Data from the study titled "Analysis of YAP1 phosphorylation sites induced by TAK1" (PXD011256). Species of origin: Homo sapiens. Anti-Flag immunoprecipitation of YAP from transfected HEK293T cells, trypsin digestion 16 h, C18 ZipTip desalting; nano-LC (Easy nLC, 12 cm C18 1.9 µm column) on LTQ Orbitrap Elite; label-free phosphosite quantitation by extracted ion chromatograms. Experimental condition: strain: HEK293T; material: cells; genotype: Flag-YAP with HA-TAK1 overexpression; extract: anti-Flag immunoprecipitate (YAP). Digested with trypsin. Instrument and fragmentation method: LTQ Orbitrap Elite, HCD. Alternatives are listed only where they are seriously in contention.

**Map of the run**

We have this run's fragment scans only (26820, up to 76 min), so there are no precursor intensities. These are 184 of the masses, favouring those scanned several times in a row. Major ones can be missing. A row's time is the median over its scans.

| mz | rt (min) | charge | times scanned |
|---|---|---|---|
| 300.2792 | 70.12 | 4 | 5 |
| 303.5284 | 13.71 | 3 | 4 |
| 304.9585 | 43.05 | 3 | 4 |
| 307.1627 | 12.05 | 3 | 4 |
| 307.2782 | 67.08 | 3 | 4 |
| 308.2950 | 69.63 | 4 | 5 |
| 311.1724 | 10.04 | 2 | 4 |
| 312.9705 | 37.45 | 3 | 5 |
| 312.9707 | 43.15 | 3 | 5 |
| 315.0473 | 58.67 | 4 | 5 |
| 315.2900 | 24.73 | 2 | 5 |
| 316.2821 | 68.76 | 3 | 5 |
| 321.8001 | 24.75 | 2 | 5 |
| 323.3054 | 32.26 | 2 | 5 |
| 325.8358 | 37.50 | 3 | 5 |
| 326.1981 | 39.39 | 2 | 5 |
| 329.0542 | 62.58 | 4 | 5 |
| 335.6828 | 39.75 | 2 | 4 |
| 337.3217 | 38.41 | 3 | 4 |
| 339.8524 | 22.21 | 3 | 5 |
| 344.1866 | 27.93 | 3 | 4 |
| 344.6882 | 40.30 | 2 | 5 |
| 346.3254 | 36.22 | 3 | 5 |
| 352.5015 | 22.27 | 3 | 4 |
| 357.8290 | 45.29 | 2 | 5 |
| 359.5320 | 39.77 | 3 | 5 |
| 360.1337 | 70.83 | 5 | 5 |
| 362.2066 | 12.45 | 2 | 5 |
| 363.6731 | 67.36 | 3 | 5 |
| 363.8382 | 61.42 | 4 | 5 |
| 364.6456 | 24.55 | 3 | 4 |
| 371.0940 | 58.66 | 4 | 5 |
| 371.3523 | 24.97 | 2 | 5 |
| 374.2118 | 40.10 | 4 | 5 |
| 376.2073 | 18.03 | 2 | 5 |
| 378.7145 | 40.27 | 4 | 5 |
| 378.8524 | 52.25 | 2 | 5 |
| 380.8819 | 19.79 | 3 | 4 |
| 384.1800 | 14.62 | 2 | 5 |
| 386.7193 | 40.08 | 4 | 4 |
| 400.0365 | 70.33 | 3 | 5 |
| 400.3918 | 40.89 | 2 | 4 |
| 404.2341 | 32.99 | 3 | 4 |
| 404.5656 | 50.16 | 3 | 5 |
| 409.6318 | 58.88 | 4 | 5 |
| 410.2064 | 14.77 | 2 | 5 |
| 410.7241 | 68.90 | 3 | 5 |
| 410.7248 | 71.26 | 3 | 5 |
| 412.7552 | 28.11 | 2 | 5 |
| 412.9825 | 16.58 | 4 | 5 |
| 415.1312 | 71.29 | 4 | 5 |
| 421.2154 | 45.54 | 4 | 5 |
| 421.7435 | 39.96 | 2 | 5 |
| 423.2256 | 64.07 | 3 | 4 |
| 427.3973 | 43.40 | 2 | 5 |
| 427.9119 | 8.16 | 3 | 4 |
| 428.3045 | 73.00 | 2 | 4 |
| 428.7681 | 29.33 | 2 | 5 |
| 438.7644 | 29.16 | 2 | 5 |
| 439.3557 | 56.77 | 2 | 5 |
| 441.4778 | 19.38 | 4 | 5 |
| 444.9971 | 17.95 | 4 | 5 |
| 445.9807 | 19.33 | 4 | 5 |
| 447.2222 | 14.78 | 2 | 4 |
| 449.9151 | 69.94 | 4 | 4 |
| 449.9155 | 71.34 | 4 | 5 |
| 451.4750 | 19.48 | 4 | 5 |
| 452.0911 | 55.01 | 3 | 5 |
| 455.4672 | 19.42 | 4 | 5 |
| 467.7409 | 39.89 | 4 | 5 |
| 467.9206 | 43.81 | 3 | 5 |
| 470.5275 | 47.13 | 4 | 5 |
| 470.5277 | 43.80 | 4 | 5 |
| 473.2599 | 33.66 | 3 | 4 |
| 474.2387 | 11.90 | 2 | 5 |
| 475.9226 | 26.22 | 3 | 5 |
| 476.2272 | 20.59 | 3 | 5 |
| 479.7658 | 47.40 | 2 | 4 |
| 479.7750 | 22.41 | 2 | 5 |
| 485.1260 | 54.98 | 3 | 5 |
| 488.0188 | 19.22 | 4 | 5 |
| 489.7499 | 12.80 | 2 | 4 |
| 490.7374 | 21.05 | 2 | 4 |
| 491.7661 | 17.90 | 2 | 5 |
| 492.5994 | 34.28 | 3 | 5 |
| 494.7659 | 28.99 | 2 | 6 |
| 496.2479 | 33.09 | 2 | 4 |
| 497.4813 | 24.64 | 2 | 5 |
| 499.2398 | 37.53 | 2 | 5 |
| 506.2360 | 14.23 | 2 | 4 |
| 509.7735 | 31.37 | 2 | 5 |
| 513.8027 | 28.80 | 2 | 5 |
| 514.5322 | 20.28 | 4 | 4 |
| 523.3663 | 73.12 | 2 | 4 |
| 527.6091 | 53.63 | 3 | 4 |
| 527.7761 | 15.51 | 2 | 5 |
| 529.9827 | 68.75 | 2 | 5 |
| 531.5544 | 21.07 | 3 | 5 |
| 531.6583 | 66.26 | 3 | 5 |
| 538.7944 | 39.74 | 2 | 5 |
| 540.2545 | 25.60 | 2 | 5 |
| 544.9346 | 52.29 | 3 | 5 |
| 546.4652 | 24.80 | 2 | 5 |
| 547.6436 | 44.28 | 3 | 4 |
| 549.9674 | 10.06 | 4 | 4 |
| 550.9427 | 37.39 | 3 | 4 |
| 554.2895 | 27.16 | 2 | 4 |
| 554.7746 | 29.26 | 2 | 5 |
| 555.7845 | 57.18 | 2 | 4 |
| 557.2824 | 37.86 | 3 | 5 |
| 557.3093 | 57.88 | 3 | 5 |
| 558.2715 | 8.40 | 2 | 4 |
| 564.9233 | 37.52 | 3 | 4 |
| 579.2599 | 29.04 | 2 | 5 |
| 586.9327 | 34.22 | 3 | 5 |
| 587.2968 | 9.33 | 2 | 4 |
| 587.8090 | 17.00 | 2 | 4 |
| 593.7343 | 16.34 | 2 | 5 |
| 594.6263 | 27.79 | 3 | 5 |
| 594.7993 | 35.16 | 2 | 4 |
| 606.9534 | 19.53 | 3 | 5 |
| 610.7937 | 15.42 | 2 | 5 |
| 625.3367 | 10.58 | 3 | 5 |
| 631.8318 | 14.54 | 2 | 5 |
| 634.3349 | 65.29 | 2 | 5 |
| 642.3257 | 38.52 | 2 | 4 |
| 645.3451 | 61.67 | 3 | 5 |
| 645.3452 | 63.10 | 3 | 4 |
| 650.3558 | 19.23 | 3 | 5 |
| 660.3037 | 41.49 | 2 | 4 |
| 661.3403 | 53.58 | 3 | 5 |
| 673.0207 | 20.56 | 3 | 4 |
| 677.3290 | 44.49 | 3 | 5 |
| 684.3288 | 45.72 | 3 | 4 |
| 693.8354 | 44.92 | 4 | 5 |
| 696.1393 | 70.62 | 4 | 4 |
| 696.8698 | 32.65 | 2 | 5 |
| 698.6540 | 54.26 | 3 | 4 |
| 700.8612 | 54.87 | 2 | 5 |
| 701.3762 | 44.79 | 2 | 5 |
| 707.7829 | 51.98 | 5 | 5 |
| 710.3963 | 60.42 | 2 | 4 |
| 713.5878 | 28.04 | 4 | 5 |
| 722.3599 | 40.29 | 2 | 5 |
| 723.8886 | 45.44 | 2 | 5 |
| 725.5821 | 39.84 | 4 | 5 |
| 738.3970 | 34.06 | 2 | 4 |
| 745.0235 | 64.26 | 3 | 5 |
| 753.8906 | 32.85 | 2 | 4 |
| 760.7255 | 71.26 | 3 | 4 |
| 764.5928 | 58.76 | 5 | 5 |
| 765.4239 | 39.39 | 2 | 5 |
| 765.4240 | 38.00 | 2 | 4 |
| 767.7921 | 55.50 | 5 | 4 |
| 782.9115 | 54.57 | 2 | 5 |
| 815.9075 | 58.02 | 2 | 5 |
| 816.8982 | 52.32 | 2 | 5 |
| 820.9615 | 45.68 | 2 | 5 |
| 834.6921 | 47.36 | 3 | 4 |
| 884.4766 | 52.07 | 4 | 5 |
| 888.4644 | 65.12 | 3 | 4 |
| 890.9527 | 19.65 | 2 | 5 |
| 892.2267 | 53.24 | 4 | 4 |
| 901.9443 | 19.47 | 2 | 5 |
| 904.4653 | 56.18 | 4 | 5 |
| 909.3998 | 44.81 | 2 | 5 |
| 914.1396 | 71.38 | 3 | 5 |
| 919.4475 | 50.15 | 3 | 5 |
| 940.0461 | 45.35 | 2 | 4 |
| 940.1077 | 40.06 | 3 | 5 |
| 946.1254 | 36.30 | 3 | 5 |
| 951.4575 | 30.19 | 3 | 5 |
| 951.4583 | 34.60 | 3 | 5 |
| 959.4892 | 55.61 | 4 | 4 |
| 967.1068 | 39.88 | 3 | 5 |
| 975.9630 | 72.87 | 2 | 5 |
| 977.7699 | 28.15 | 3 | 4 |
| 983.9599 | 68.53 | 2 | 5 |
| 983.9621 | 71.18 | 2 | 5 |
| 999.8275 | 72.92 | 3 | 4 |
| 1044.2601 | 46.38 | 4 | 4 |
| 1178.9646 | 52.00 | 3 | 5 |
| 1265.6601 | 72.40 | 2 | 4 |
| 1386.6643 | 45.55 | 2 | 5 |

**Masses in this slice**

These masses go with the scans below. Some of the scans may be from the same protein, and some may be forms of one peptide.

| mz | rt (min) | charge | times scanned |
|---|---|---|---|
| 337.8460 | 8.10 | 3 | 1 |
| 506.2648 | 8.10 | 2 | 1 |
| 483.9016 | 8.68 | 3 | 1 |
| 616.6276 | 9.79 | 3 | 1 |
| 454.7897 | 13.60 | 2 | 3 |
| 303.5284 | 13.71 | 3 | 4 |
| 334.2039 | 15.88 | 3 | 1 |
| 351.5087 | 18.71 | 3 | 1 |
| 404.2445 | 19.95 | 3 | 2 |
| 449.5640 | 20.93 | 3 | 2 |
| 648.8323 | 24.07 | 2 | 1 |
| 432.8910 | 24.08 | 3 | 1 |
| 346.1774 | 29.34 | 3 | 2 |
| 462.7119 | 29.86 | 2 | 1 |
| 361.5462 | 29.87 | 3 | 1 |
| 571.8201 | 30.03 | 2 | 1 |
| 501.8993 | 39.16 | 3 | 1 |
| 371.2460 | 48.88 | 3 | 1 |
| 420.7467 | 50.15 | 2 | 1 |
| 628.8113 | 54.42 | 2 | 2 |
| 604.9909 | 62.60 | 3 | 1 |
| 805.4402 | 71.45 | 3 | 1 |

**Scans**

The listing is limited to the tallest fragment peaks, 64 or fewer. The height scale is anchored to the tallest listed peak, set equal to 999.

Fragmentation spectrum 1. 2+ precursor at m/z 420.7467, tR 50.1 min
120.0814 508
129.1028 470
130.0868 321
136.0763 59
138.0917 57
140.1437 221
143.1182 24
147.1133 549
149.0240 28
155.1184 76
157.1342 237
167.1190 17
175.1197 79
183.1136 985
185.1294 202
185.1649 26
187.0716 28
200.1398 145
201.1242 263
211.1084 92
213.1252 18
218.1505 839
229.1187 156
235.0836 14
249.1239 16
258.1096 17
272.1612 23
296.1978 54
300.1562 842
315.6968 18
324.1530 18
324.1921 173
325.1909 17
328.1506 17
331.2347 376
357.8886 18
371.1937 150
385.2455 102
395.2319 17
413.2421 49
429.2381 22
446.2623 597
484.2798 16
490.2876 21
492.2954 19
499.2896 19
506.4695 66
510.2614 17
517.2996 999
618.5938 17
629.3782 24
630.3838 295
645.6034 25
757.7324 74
Likeliest peptide: (-17.03)-QVLADIAK
Certainty: high, 99%
Protein: La-related protein 7 (LARP7, Q4G0J3)
Fragment annotation: y1 147.1133; y2 218.1505; y3 331.2347; y4 446.2623; y5 517.2996; y6 630.3838; y6++ 315.6968; b2 211.1084; b3 324.1921; b4 395.2319; b5 510.2614; y1-H2O 129.1028; y1-NH3 130.0868; y2-H2O 200.1398; y2-NH3 201.1242; y4-NH3 429.2381; y5-H2O 499.2896; a2 183.1136; a3 296.1978; int LA-CO 157.1342; int LA 185.1294; int AD 187.0716; int DI 229.1187; int LAD 300.1562; int ADIA 371.1937; int LADI 413.2421

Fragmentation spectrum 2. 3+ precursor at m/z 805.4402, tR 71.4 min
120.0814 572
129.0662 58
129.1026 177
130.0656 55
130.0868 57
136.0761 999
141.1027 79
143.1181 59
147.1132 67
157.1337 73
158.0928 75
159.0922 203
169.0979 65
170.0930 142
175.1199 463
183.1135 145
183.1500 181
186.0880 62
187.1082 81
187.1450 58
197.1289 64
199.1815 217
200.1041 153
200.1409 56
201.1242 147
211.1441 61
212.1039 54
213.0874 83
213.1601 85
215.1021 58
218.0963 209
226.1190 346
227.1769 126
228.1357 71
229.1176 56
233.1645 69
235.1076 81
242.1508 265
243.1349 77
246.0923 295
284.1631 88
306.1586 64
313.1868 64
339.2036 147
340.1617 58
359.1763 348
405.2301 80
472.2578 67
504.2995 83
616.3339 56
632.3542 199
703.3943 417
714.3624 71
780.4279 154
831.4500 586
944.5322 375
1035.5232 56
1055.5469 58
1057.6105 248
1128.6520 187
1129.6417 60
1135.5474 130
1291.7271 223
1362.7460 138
Likeliest peptide: NMLLQNPQLAYALLQAQVVMR
Certainty: high, 99%
Protein: Cleavage stimulation factor subunit 2 (CSTF2, P33240) (or a close relative)
Fragment annotation: y1 175.1199; y2 306.1586; y3 405.2301; y4 504.2995; y5 632.3542; y6 703.3943; y7 831.4500; y8 944.5322; y9 1057.6105; y10 1128.6520; y11 1291.7271; y12 1362.7460; b2 246.0923; b3 359.1763; b4 472.2578; b6 714.3624; y1-NH3 158.0928; b9-NH3 1035.5232; a2 218.0963; int LL-CO 199.1815; int QA 200.1041; int QV-CO 200.1409; int NP 212.1039; int PQ 226.1190; int LL 227.1769; int QV 228.1357; int AY 235.1076; int LQ 242.1508; int QLA 313.1868; int PQL 339.2036; int QNP 340.1617; imm. Y 136.0761

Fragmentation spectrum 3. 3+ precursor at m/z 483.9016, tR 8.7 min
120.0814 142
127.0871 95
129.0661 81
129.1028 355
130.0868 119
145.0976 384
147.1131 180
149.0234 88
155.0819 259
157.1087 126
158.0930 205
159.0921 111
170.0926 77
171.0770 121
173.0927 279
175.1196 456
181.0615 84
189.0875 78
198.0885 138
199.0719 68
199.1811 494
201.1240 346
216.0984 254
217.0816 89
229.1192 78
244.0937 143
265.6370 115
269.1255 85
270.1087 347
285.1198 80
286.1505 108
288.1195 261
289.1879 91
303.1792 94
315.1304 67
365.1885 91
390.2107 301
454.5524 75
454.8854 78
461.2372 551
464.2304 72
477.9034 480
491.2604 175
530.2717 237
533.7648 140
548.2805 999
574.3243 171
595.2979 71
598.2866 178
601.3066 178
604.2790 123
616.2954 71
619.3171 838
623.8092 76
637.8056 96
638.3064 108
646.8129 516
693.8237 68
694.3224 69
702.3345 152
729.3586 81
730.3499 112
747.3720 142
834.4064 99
Likeliest peptide: ATDLGGTSQAGTSQR
Certainty: fairly high, 90%
Protein: Zinc finger CCCH-type antiviral protein 1 (ZC3HAV1, Q7Z2W4)
Fragment annotation: y1 175.1196; y2 303.1792; y3 390.2107; y4 491.2604; y5 548.2805; y6 619.3171; y7 747.3720; y8 834.4064; b2 173.0927; b3 288.1195; b7 616.2954; y1-H2O 157.1087; y1-NH3 158.0930; y2-NH3 286.1505; y5-H2O 530.2717; y5-H2O++ 265.6370; y6-H2O 601.3066; y7-NH3 730.3499; y7-H2O++ 365.1885; b2-H2O 155.0819; b3-H2O 270.1087; b7-H2O 598.2866; a2 145.0976; parent-H2O+++ 477.9034; int AG 129.0661; int TS-H2O 171.0770; int TS 189.0875; int SQ-H2O 198.0885; int TD-H2O 199.0719; int DL-CO 201.1240; int SQ 216.0984; int TD 217.0816; int DL 229.1192

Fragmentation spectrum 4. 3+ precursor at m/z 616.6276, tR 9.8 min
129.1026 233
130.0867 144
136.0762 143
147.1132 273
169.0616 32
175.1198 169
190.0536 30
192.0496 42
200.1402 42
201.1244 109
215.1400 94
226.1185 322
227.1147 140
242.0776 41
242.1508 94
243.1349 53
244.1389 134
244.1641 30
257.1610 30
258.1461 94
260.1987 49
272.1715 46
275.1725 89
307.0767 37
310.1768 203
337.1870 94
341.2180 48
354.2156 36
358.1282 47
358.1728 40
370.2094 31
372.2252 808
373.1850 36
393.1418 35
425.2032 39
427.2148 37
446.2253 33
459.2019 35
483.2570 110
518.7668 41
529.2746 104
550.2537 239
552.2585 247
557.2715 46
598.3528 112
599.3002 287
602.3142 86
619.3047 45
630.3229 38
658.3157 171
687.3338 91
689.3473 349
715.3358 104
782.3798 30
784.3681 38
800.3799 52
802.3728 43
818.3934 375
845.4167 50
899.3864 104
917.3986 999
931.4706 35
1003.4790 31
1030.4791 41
Likeliest peptide: SRPTSEGSDIESTEPQK
Certainty: high, 99%
Protein: La-related protein 7 (LARP7, Q4G0J3)
Fragment annotation: y1 147.1132; y2 275.1725; y3 372.2252; y5 602.3142; y6 689.3473; y7 818.3934; y8 931.4706; b2 244.1389; b5 529.2746; b6 658.3157; b7 715.3358; b7++ 358.1728; b8 802.3728; b9 917.3986; b9++ 459.2019; b10 1030.4791; y1-H2O 129.1026; y1-NH3 130.0867; y2-H2O 257.1610; y2-NH3 258.1461; y3-H2O 354.2156; y4-H2O 483.2570; y7-H2O 800.3799; b2-NH3 227.1147; b8-H2O 784.3681; b9-H2O 899.3864; a6 630.3229; int IE-CO 215.1400; int PQ 226.1185; int IE 243.1349

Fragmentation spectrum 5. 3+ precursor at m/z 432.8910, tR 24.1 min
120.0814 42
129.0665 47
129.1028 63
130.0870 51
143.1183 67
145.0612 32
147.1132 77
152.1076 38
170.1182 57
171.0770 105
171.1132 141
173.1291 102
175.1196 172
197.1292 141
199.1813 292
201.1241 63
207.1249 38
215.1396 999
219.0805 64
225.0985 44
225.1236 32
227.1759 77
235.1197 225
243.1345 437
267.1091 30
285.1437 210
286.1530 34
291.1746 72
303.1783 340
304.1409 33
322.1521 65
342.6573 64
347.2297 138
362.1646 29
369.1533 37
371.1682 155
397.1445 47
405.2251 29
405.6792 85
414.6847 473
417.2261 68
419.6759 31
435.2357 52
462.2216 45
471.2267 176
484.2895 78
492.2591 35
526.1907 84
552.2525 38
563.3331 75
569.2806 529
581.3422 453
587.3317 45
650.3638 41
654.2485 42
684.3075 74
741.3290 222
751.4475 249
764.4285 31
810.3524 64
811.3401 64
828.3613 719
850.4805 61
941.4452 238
Likeliest peptide: LEILSGDHEQR
Certainty: high, 99%
Protein: La-related protein 7 (LARP7, Q4G0J3)
Fragment annotation: y1 175.1196; y2 303.1783; y4 569.2806; y4++ 285.1437; y5 684.3075; y5++ 342.6573; y6 741.3290; y6++ 371.1682; y7 828.3613; y7++ 414.6847; y8 941.4452; y8++ 471.2267; b2 243.1345; y2-NH3 286.1530; y4-NH3 552.2525; y6-H2O++ 362.1646; y7-H2O 810.3524; y7-NH3 811.3401; y7-H2O++ 405.6792; y8-H2O++ 462.2216; b2-H2O 225.1236; a2 215.1396; int SG 145.0612; int LS-CO 173.1291; int IL-CO 199.1813; int LS 201.1241; int IL 227.1759; int HE 267.1091; int SGDH 397.1445
Likely also present: IGLPHSIK (2+), giving y1 147.1132; b2 171.1132; y3 347.2297; y4 484.2895; y5 581.3422; y7 751.4475

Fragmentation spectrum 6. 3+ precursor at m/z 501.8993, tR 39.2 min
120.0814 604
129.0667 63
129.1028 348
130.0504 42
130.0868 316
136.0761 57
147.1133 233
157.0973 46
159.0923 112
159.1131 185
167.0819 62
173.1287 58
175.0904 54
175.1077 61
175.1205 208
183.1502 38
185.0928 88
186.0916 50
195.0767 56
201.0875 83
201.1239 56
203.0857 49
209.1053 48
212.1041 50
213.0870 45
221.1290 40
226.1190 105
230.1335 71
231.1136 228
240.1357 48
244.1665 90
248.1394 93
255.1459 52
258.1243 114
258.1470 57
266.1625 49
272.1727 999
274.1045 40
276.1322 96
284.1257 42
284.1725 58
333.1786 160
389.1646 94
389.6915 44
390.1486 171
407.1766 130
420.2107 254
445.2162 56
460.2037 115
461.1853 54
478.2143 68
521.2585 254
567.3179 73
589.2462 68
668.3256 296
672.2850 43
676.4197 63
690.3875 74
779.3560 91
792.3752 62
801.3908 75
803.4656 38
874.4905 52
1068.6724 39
Likeliest peptide: QFMAETQFTSGEK
Certainty: high, 99%
Protein: Caprin-1 (CAPRIN1, Q14444)
Fragment annotation: y1 147.1133; y3 333.1786; y4 420.2107; y5 521.2585; y6 668.3256; b2 276.1322; b3 407.1766; b4 478.2143; y1-H2O 129.1028; y1-NH3 130.0868; y2-H2O 258.1470; y7-NH3 779.3560; y7-H2O++ 389.6915; b2-H2O 258.1243; b3-H2O 389.1646; b3-NH3 390.1486; b4-H2O 460.2037; b4-NH3 461.1853; b5-H2O 589.2462; a2 248.1394; int MA-CO 175.0904; int AE 201.0875; int MA 203.0857; int SGE 274.1045; imm. F 120.0814

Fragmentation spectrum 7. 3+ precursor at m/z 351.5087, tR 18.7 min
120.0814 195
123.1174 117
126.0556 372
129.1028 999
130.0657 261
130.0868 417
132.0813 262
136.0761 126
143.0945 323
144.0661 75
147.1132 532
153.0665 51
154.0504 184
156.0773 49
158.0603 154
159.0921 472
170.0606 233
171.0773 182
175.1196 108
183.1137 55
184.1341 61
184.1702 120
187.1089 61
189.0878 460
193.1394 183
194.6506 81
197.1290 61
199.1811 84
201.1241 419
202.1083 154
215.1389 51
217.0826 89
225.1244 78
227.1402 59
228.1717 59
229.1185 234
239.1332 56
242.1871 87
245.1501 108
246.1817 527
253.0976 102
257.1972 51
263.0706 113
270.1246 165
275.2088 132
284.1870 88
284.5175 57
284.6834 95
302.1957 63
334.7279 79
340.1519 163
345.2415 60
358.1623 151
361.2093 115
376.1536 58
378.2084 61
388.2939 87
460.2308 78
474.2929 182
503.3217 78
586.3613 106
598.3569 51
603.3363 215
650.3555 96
Likeliest peptide: SEWM(+15.99)DLKK
Certainty: high, 99%
Protein: La-related protein 7 (LARP7, Q4G0J3)
Fragment annotation: y1 147.1132; y2 275.2088; y3 388.2939; y3++ 194.6506; y4 503.3217; y5 650.3555; b2 217.0826; y1-H2O 129.1028; y1-NH3 130.0868; y2-H2O 257.1972; y5-CH4SO 586.3613; a2 189.0878; int M(+15.99)DL 376.1536; imm. W 159.0921

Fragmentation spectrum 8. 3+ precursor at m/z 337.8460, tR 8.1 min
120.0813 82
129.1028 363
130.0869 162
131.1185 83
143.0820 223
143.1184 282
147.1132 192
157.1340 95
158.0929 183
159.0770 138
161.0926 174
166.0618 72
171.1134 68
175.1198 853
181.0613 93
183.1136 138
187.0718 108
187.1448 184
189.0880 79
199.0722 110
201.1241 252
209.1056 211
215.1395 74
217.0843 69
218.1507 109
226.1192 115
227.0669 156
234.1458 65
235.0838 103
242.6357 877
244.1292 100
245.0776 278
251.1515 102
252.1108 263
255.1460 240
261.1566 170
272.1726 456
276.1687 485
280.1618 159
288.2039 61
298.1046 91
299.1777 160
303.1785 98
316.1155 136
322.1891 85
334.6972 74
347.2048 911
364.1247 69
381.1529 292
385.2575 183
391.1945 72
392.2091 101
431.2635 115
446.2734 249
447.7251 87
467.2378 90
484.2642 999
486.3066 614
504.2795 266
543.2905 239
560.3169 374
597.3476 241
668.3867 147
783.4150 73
Likeliest peptide: NHELSGLNK
Certainty: fairly high, 90%
Protein: Zinc finger CCCH-type antiviral protein 1 (ZC3HAV1, Q7Z2W4)
Fragment annotation: y1 147.1132; y2 261.1566; y4 431.2635; b2 252.1108; b3 381.1529; y1-H2O 129.1028; y1-NH3 130.0869; y2-NH3 244.1292; b2-NH3 235.0838; b3-NH3 364.1247

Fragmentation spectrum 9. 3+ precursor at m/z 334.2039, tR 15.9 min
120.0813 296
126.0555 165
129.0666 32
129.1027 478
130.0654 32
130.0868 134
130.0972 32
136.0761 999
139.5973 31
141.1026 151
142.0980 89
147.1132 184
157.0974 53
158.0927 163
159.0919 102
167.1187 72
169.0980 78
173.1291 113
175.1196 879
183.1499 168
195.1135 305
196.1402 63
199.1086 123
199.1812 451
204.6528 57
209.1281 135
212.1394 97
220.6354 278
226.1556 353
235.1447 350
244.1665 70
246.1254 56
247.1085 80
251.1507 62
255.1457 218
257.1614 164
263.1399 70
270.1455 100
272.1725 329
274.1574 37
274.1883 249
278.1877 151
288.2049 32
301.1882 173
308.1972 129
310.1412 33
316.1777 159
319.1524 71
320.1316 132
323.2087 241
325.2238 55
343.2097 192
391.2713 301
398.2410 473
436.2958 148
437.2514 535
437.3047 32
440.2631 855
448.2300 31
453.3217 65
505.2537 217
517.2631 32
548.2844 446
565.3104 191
Likeliest peptide: KPPIQYVR
Certainty: high, 99%
Protein: E3 ubiquitin-protein ligase ZFP91 (ZFP91, Q96JP5)
Fragment annotation: y1 175.1196; y2 274.1883; y3 437.2514; y4 565.3104; b2 226.1556; b3 323.2087; b4 436.2958; y1-NH3 158.0927; y2-NH3 257.1614; y4-NH3 548.2844; b2-NH3 209.1281; int PPI 308.1972; imm. Y 136.0761

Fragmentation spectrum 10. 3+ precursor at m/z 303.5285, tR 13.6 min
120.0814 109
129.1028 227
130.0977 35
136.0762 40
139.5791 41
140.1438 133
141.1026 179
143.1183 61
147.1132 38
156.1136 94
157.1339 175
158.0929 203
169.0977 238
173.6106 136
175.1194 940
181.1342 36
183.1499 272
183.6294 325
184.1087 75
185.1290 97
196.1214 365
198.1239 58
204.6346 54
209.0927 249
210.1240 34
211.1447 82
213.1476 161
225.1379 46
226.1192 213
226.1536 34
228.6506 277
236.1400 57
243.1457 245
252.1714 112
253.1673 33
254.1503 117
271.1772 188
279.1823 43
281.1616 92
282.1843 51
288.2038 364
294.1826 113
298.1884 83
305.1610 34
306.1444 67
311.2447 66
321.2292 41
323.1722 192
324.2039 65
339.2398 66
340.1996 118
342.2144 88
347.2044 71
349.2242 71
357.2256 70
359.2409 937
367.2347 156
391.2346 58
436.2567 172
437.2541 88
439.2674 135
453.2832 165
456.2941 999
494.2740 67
Likeliest peptide: NKPIPALR
Certainty: high, 99%
Protein: La-related protein 7 (LARP7, Q4G0J3)
Fragment annotation: y1 175.1194; y2 288.2038; y3 359.2409; y4 456.2941; y4++ 228.6506; b2 243.1457; b3 340.1996; b4 453.2832; y1-NH3 158.0929; y2-NH3 271.1772; y3-NH3 342.2144; y4-NH3 439.2674; b2-H2O 225.1379; b2-NH3 226.1192; b3-NH3 323.1722; b4-NH3 436.2567; int PA-CO 141.1026; int AL-CO 157.1339; int PA 169.0977; int PI-CO 183.1499; int AL 185.1290; int PI 211.1447; int KP 226.1536; int IPA 282.1843; int KPI 339.2398

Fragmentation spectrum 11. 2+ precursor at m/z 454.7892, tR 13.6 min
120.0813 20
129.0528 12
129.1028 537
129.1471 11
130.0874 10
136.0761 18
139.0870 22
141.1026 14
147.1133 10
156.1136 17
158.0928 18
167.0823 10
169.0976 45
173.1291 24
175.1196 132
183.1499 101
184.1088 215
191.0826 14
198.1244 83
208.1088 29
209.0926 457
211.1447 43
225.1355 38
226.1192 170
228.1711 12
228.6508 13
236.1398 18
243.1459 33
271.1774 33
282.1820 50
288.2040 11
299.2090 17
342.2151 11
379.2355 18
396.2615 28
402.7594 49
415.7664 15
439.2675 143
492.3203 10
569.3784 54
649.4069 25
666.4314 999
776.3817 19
The same neutral mass as scan 10, at another charge and at about the same time. The peaks in common include scan 10's b2, y1, y2 and y4++.
Likeliest peptide: NKPIPALR
Certainty: high, 98%
Protein: La-related protein 7 (LARP7, Q4G0J3)
Fragment annotation: y1 175.1196; y2 288.2040; y4++ 228.6508; y5 569.3784; y6 666.4314; b2 243.1459; y1-NH3 158.0928; y2-NH3 271.1774; y3-NH3 342.2151; y4-NH3 439.2675; y6-NH3 649.4069; b2-H2O 225.1355; b2-NH3 226.1192; int PA-CO 141.1026; int PA 169.0976; int PI-CO 183.1499; int PI 211.1447; int IPA 282.1820; int PIPA 379.2355; int PIPAL 492.3203

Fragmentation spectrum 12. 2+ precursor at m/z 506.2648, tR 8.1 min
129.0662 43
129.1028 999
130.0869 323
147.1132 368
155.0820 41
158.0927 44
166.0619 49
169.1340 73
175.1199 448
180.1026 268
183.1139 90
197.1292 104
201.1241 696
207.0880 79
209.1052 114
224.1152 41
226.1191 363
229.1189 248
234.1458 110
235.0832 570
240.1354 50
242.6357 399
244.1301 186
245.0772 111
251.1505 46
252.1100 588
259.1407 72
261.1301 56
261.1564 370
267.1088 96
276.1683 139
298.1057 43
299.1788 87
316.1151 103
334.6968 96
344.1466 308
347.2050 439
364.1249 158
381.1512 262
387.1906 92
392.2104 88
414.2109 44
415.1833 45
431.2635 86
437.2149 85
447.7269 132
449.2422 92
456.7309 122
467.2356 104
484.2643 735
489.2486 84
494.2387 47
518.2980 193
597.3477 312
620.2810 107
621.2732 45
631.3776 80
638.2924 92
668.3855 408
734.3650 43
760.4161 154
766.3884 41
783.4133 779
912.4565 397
Same neutral mass as scan 8, at another charge and at about the same time. Shared peaks include scan 8's b2, b3, y1, y2 and y4.
Likeliest peptide: NHELSGLNK
Certainty: high, 99%
Protein: Zinc finger CCCH-type antiviral protein 1 (ZC3HAV1, Q7Z2W4)
Fragment annotation: y1 147.1132; y2 261.1564; y4 431.2635; y5 518.2980; y6 631.3776; y7 760.4161; y8++ 449.2422; b2 252.1100; b3 381.1512; b4 494.2387; b6 638.2924; y1-H2O 129.1028; y1-NH3 130.0869; y2-NH3 244.1301; b2-NH3 235.0832; b3-NH3 364.1249; b6-H2O 620.2810; b6-NH3 621.2732; a2 224.1152; int ELSG 387.1906

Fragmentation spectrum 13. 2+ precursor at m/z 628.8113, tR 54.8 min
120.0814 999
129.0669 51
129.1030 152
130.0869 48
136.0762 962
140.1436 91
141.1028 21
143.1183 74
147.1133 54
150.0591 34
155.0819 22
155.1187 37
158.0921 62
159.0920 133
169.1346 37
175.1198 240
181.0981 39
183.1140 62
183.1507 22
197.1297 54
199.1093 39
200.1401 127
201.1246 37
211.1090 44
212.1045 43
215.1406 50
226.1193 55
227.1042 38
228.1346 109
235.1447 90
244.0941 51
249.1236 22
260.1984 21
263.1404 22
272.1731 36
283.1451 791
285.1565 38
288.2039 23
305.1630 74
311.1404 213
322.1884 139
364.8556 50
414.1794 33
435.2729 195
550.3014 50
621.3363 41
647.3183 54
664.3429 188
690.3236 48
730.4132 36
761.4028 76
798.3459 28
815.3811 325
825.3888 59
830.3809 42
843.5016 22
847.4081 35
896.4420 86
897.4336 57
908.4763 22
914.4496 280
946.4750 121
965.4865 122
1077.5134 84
Likeliest peptide: NLGFGM(+15.99)GIEFR
Certainty: medium, 75%
Could also be: something unlisted, very low, 25%
Protein: FACT complex subunit SPT16 (SUPT16H, Q9Y5B9), if the peptide is right
Fragment annotation: y1 175.1198; y2 322.1884; y5 621.3363; y7 825.3888; b2 228.1346; b3 285.1565; y1-NH3 158.0921; y2-NH3 305.1630; y9-CH4SO 965.4865; b2-NH3 211.1090; a2 200.1401; imm. F 120.0814

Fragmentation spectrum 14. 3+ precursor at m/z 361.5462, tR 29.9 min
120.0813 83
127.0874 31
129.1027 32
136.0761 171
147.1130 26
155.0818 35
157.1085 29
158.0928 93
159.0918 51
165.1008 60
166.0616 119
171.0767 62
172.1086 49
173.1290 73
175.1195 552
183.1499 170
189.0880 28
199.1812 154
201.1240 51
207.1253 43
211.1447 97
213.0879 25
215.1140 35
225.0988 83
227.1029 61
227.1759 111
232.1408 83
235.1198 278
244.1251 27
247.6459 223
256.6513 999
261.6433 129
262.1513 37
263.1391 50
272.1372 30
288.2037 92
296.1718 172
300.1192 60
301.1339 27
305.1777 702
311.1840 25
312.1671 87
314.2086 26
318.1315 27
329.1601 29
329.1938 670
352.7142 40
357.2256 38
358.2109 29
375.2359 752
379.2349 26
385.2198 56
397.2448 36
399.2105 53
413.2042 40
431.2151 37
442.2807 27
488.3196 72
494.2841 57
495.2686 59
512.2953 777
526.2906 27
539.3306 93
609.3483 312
Likeliest peptide: IISTEPLPGR
Certainty: high, 99%
Protein: La-related protein 7 (LARP7, Q4G0J3)
Fragment annotation: y1 175.1195; y2 232.1408; y3 329.1938; y3++ 165.1008; y4 442.2807; y5 539.3306; b2 227.1759; b3 314.2086; y1-H2O 157.1085; y1-NH3 158.0928; y2-NH3 215.1140; y3-H2O 311.1840; y3-NH3 312.1671; b4-H2O 397.2448; b5-H2O 526.2906; a2 199.1812; int STE-H2O 300.1192; int STE 318.1315; int ISTE 431.2151

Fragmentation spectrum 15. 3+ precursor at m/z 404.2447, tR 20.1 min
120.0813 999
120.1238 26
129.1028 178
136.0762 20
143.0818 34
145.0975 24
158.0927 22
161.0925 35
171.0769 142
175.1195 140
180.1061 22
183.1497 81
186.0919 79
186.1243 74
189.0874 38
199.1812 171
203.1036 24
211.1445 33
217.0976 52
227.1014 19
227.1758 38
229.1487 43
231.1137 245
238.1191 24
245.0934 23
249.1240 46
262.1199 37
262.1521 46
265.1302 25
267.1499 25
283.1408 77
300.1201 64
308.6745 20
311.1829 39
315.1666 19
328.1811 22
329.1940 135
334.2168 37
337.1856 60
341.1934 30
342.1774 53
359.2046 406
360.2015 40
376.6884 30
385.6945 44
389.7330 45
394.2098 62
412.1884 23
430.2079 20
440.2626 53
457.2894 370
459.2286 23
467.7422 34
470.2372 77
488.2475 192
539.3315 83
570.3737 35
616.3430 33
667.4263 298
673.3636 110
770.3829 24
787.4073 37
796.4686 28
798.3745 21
Relative to scan 14, the neutral mass is about 128.10 Da heavier. The peaks in common include scan 14's b2. Moved by the same mass, divided by the ion's charge: that scan's y3 to 457.2894 (y4 here), y3++ to 229.1487 (y4++ here), y4 to 570.3737 (y5 here), y5 to 667.4263 (y6 here).
Likeliest peptide: IISTEPLPGRK
Certainty: high, 99%
Protein: La-related protein 7 (LARP7, Q4G0J3)
Fragment annotation: y4 457.2894; y4++ 229.1487; y5 570.3737; y6 667.4263; y6++ 334.2168; y7 796.4686; b2 227.1758; y1-H2O 129.1028; y4-NH3 440.2626; y7-H2O++ 389.7330; a2 199.1812; int PGR 311.1829
Likely also present: EFFNGKEPSR (3+), giving y1 175.1195; y2 262.1521; y3 359.2046; y4 488.2475; y5 616.3430; y6 673.3636; y7 787.4073

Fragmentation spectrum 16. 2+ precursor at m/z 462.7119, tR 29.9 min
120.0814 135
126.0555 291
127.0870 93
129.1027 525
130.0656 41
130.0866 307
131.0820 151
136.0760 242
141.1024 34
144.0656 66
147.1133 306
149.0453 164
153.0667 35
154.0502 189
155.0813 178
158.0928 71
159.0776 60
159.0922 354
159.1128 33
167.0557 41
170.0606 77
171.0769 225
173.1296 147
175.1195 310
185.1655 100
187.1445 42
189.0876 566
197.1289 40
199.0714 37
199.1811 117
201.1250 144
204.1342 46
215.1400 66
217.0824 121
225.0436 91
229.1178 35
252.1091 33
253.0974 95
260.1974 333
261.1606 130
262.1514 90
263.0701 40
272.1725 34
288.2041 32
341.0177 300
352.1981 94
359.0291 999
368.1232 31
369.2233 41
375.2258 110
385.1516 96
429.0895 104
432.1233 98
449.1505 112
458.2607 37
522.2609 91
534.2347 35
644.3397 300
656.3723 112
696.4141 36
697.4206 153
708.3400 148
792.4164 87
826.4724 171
Compared with scan 7, this peptide measures about 128.10 Da lighter. Shared peaks include scan 7's b2 and y1. Moved by the same mass: scan 7's y3 to 260.1974 (y2 here), y4 to 375.2258 (y3 here), y5 to 522.2609 (y4 here).
Likeliest peptide: SEWM(+15.99)DLK
Certainty: high, 99%
Protein: La-related protein 7 (LARP7, Q4G0J3)
Fragment annotation: y1 147.1133; y2 260.1974; y3 375.2258; y4 522.2609; y5 708.3400; b2 217.0824; y1-H2O 129.1027; y1-NH3 130.0866; y4-CH4SO 458.2607; y5-CH4SO 644.3397; b2-H2O 199.0714; b3-H2O 385.1516; a2 189.0876; int WM(+15.99)D 449.1505; imm. W 159.0922

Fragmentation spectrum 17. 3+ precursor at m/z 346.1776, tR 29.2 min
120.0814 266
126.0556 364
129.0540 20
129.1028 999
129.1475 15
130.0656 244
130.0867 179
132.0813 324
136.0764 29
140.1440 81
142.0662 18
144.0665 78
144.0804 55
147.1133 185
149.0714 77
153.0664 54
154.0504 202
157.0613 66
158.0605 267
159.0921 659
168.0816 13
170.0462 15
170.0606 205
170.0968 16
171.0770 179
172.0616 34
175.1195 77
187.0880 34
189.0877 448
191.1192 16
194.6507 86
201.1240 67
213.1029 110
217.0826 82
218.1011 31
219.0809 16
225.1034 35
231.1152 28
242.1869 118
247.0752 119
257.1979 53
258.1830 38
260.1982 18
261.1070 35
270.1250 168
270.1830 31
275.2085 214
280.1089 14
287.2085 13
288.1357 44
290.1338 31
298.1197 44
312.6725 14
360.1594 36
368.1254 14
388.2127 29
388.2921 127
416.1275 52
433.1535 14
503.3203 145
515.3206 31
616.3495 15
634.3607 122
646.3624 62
Compared with scan 7, the neutral mass is about 15.99 Da lighter. Recurring here: scan 7's b2, y1, y2, y3, y3++ and y4. Moved by the same mass: scan 7's y5 to 634.3607.
Likeliest peptide: SEWMDLKK
Certainty: high, 99%
Protein: La-related protein 7 (LARP7, Q4G0J3)
Fragment annotation: y1 147.1133; y2 275.2085; y3 388.2921; y3++ 194.6507; y4 503.3203; y5 634.3607; b2 217.0826; y1-H2O 129.1028; y1-NH3 130.0867; y2-H2O 257.1979; y2-NH3 258.1830; y5-H2O 616.3495; a2 189.0877; int MDL 360.1594; int WMD 433.1535; imm. W 159.0921

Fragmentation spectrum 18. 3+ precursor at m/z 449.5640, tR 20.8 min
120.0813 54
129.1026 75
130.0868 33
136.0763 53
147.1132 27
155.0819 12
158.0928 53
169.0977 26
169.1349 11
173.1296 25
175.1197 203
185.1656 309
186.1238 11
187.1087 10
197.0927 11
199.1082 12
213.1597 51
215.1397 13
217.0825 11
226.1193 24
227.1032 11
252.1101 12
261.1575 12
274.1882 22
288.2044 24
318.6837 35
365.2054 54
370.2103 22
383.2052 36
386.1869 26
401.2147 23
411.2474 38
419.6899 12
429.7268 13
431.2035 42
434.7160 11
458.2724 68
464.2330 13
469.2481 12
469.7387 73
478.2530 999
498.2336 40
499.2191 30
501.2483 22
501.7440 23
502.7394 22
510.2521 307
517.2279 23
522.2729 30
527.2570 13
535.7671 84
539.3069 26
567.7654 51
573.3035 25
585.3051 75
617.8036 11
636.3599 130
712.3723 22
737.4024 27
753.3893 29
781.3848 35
Likeliest peptide: LVDPERDM(+15.99)SLR
Certainty: high, 99%
Protein: Caprin-1 (CAPRIN1, Q14444)
Fragment annotation: y1 175.1197; y2 288.2044; y4 522.2729; y8++ 510.2521; y9++ 567.7654; b2 213.1597; y1-NH3 158.0928; y4-CH4SO 458.2724; y5-CH4SO 573.3035; y8-CH4SO++ 478.2530; y8-H2O++ 501.2483; y8-NH3++ 501.7440; y9-CH4SO++ 535.7671; a2 185.1656; int PER 383.2052; int DPER 498.2336

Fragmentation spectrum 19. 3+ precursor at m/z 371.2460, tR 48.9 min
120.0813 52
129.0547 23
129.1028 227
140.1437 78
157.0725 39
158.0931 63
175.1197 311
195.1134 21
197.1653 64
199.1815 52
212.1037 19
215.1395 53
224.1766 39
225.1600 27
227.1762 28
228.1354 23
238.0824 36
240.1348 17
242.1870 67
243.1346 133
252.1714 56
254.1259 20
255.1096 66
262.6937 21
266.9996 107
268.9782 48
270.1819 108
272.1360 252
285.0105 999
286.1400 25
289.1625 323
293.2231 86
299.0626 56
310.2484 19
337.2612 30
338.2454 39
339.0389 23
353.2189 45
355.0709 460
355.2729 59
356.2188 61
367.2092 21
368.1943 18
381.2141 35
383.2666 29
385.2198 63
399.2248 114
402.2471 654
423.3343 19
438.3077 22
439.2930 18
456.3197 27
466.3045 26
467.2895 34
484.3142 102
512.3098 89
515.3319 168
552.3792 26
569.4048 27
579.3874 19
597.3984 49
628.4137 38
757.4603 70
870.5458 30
Likeliest peptide: LLKLENLLR
Certainty: low, 45%
Could also be: LLKELNLLR, very low, 15%; LLKLELNLR, very low, 15%; something unlisted, very low, 25%
Two adjacent residues could be the other way round.
Protein: Translation initiation factor IF-2, mitochondrial (MTIF2, P46199), if the peptide is right
Fragment annotation, assuming the first: y1 175.1197; y4 515.3319; y6 757.4603; b2 227.1762; b3 355.2729; b5 597.3984; y1-NH3 158.0931; b3-H2O 337.2612; b3-NH3 338.2454; b5-H2O 579.3874; a2 199.1815; a5 569.4048

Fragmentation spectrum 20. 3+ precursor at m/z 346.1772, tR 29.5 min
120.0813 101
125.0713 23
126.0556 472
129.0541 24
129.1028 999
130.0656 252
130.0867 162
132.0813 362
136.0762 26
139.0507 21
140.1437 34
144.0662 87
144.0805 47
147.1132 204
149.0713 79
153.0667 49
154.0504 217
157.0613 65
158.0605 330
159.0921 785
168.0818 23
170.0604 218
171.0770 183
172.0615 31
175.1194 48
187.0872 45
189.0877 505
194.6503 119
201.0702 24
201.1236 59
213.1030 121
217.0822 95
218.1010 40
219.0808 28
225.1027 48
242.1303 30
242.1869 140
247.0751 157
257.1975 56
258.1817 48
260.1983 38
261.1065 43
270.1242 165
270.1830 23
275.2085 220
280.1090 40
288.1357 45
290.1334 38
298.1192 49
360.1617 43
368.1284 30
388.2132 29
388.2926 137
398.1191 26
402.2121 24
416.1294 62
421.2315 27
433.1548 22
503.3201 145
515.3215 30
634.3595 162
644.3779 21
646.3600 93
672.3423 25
Same precursor as scan 17 and at about the same time. Recurring here: that scan's b2, y1, y2, y3, y3++, y4 and y5.
Likeliest peptide: SEWMDLKK
Certainty: high, 99%
Protein: La-related protein 7 (LARP7, Q4G0J3)
Fragment annotation: y1 147.1132; y2 275.2085; y3 388.2926; y3++ 194.6503; y4 503.3201; y5 634.3595; b2 217.0822; y1-H2O 129.1028; y1-NH3 130.0867; y2-H2O 257.1975; y2-NH3 258.1817; y6-NH3++ 402.2121; a2 189.0877; int MDL 360.1617; int WMD 433.1548; imm. W 159.0921

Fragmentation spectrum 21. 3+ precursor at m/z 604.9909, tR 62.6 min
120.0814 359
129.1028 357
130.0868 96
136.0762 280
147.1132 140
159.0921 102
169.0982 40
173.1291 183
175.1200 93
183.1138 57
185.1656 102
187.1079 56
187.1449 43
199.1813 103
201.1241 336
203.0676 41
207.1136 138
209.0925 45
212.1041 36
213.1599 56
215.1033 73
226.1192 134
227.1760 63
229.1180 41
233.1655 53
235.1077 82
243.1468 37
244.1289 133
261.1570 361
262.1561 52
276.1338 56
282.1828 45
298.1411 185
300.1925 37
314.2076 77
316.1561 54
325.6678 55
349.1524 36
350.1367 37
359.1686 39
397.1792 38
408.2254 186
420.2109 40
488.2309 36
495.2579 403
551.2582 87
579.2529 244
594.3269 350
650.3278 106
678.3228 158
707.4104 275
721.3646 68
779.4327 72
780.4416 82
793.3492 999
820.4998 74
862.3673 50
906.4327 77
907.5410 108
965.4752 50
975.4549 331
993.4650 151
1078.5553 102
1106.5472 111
Likeliest peptide: SRDGYVDISLLVSFNK
Certainty: high, 99%
Protein: La-related protein 7 (LARP7, Q4G0J3)
Fragment annotation: y1 147.1132; y2 261.1570; y3 408.2254; y4 495.2579; y5 594.3269; y6 707.4104; y7 820.4998; b3 359.1686; b5 579.2529; b6 678.3228; b7 793.3492; b7++ 397.1792; b8 906.4327; b9 993.4650; b10 1106.5472; y1-H2O 129.1028; y1-NH3 130.0868; y2-H2O 243.1468; y2-NH3 244.1289; b9-H2O 975.4549; b9-H2O++ 488.2309; a5 551.2582; a6 650.3278; a9 965.4752; a10 1078.5553; int VS-H2O 169.0982; int IS-CO 173.1291; int IS-H2O 183.1138; int LV-CO 185.1656; int VS 187.1079; int LL-CO 199.1813; int IS 201.1241; int SF-CO 207.1136; int LV 213.1599; int VD 215.1033; int LL 227.1760; int DI 229.1180; int SF 235.1077; int LVS-H2O 282.1828; int LVS 300.1925; int ISL 314.2076; int SFN 349.1524; imm. F 120.0814; imm. Y 136.0762

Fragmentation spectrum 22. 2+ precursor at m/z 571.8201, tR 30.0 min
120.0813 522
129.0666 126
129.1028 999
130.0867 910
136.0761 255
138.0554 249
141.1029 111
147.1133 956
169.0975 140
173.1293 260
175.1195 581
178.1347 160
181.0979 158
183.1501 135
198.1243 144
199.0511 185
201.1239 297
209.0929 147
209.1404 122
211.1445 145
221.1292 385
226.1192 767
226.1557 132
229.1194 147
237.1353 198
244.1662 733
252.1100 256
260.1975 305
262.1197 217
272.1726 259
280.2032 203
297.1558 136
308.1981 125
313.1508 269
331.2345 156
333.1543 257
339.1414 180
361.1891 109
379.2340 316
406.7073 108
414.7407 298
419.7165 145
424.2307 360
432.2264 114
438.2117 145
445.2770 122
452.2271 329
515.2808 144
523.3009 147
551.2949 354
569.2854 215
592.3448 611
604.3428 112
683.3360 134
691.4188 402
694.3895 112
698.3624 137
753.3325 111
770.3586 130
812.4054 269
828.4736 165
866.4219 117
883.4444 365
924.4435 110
Likeliest peptide: LSNHVFNALK
Certainty: high, 99%
Protein: Serine/threonine-protein kinase RIO3 (RIOK3, O14730)
Fragment annotation: y1 147.1133; y2 260.1975; y3 331.2345; y4 445.2770; y5 592.3448; y6 691.4188; y7 828.4736; y7++ 414.7407; y9++ 515.2808; b2 201.1239; b4 452.2271; b5 551.2949; b6 698.3624; b7 812.4054; b7++ 406.7073; b8 883.4444; y1-H2O 129.1028; y1-NH3 130.0867; b3-H2O 297.1558; b8-NH3 866.4219; a2 173.1293; a4 424.2307; a5 523.3009; int HV-CO 209.1404; int HV 237.1353; int NH 252.1100; int FN 262.1197; int FNA 333.1543; int SNH 339.1414; int VFN 361.1891; int VFNA 432.2264; int SNHV 438.2117; imm. F 120.0813

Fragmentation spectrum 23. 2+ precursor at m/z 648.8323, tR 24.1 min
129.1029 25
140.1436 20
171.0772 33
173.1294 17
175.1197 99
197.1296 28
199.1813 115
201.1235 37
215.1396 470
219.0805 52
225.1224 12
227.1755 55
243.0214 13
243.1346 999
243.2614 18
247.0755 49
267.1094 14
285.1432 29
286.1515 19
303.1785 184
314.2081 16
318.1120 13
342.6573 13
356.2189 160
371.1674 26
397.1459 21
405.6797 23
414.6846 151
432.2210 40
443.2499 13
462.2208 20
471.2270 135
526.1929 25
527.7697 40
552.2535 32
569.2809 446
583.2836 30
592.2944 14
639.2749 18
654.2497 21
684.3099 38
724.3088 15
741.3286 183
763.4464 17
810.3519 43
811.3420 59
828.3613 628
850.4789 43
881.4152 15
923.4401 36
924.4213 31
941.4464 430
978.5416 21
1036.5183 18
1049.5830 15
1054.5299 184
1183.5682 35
Same neutral mass as scan 5, at another charge and at about the same time. Recurring here: that scan's y5, y5++, y6, y6++, y7, y7++, y8 and y8++.
Likeliest peptide: LEILSGDHEQR
Certainty: high, 99%
Protein: La-related protein 7 (LARP7, Q4G0J3)
Fragment annotation: y1 175.1197; y2 303.1785; y3 432.2210; y4 569.2809; y5 684.3099; y5++ 342.6573; y6 741.3286; y6++ 371.1674; y7 828.3613; y7++ 414.6846; y8 941.4464; y8++ 471.2270; y9 1054.5299; y9++ 527.7697; y10 1183.5682; y10++ 592.2944; b2 243.1346; b3 356.2189; y2-NH3 286.1515; y4-NH3 552.2535; y6-NH3 724.3088; y7-H2O 810.3519; y7-NH3 811.3420; y7-H2O++ 405.6797; y8-H2O 923.4401; y8-NH3 924.4213; y8-H2O++ 462.2208; y9-H2O 1036.5183; y10-H2O++ 583.2836; b2-H2O 225.1224; a2 215.1396; int LS-CO 173.1294; int IL-CO 199.1813; int LS 201.1235; int IL 227.1755; int HE 267.1094; int ILS 314.2081; int SGDH 397.1459; int EILS 443.2499

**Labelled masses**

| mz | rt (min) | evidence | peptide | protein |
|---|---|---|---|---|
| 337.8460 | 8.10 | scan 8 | NHELSGLNK | ZC3HAV1 |
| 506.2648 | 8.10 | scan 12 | NHELSGLNK | ZC3HAV1 |
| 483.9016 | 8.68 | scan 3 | ATDLGGTSQAGTSQR | ZC3HAV1 |
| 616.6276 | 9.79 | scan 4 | SRPTSEGSDIESTEPQK | LARP7 |
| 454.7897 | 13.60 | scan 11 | NKPIPALR | LARP7 |
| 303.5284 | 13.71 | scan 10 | NKPIPALR | LARP7 |
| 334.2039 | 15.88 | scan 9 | KPPIQYVR | ZFP91 |
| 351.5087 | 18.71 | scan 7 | SEWM(+15.99)DLKK | LARP7 |
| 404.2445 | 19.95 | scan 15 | IISTEPLPGRK | LARP7 |
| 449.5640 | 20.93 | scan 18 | LVDPERDM(+15.99)SLR | CAPRIN1 |
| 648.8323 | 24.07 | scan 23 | LEILSGDHEQR | LARP7 |
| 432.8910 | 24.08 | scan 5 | LEILSGDHEQR | LARP7 |
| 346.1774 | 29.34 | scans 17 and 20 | SEWMDLKK | LARP7 |
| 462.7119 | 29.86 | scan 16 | SEWM(+15.99)DLK | LARP7 |
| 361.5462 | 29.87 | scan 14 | IISTEPLPGR | LARP7 |
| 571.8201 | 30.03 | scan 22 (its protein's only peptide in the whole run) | LSNHVFNALK | RIOK3 (rests on one peptide) |
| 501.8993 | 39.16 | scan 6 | QFMAETQFTSGEK | CAPRIN1 |
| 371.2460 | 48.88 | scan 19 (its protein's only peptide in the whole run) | LLKLENLLR (only a guess) | MTIF2, if the peptide is right (rests on one peptide) |
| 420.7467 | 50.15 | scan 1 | (-17.03)-QVLADIAK | LARP7 |
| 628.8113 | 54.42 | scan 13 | NLGFGM(+15.99)GIEFR (uncertain) | SUPT16H, if the peptide is right |
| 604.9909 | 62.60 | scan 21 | SRDGYVDISLLVSFNK | LARP7 |
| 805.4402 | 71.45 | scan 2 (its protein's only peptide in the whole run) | NMLLQNPQLAYALLQAQVVMR | CSTF2 (or a close relative) (rests on one peptide) |

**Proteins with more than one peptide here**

- Scans 1, 4, 5, 7, 10, 11, 14, 15, 16, 17, 20, 21 and 23: 9 peptides of La-related protein 7 (LARP7, Q4G0J3). These scans cover residues 33-40, 64-79, 206-213, 254-270, 382-389, 459-469 and 521-531 of its 582 residues.
- Scans 3, 8 and 12: 2 peptides of Zinc finger CCCH-type antiviral protein 1 (ZC3HAV1, Q7Z2W4). These scans cover residues 123-131 and 315-329 of its 902 residues.
- Scans 6 and 18: 2 peptides of Caprin-1 (CAPRIN1, Q14444). These scans cover residues 192-202 and 298-310 of its 709 residues.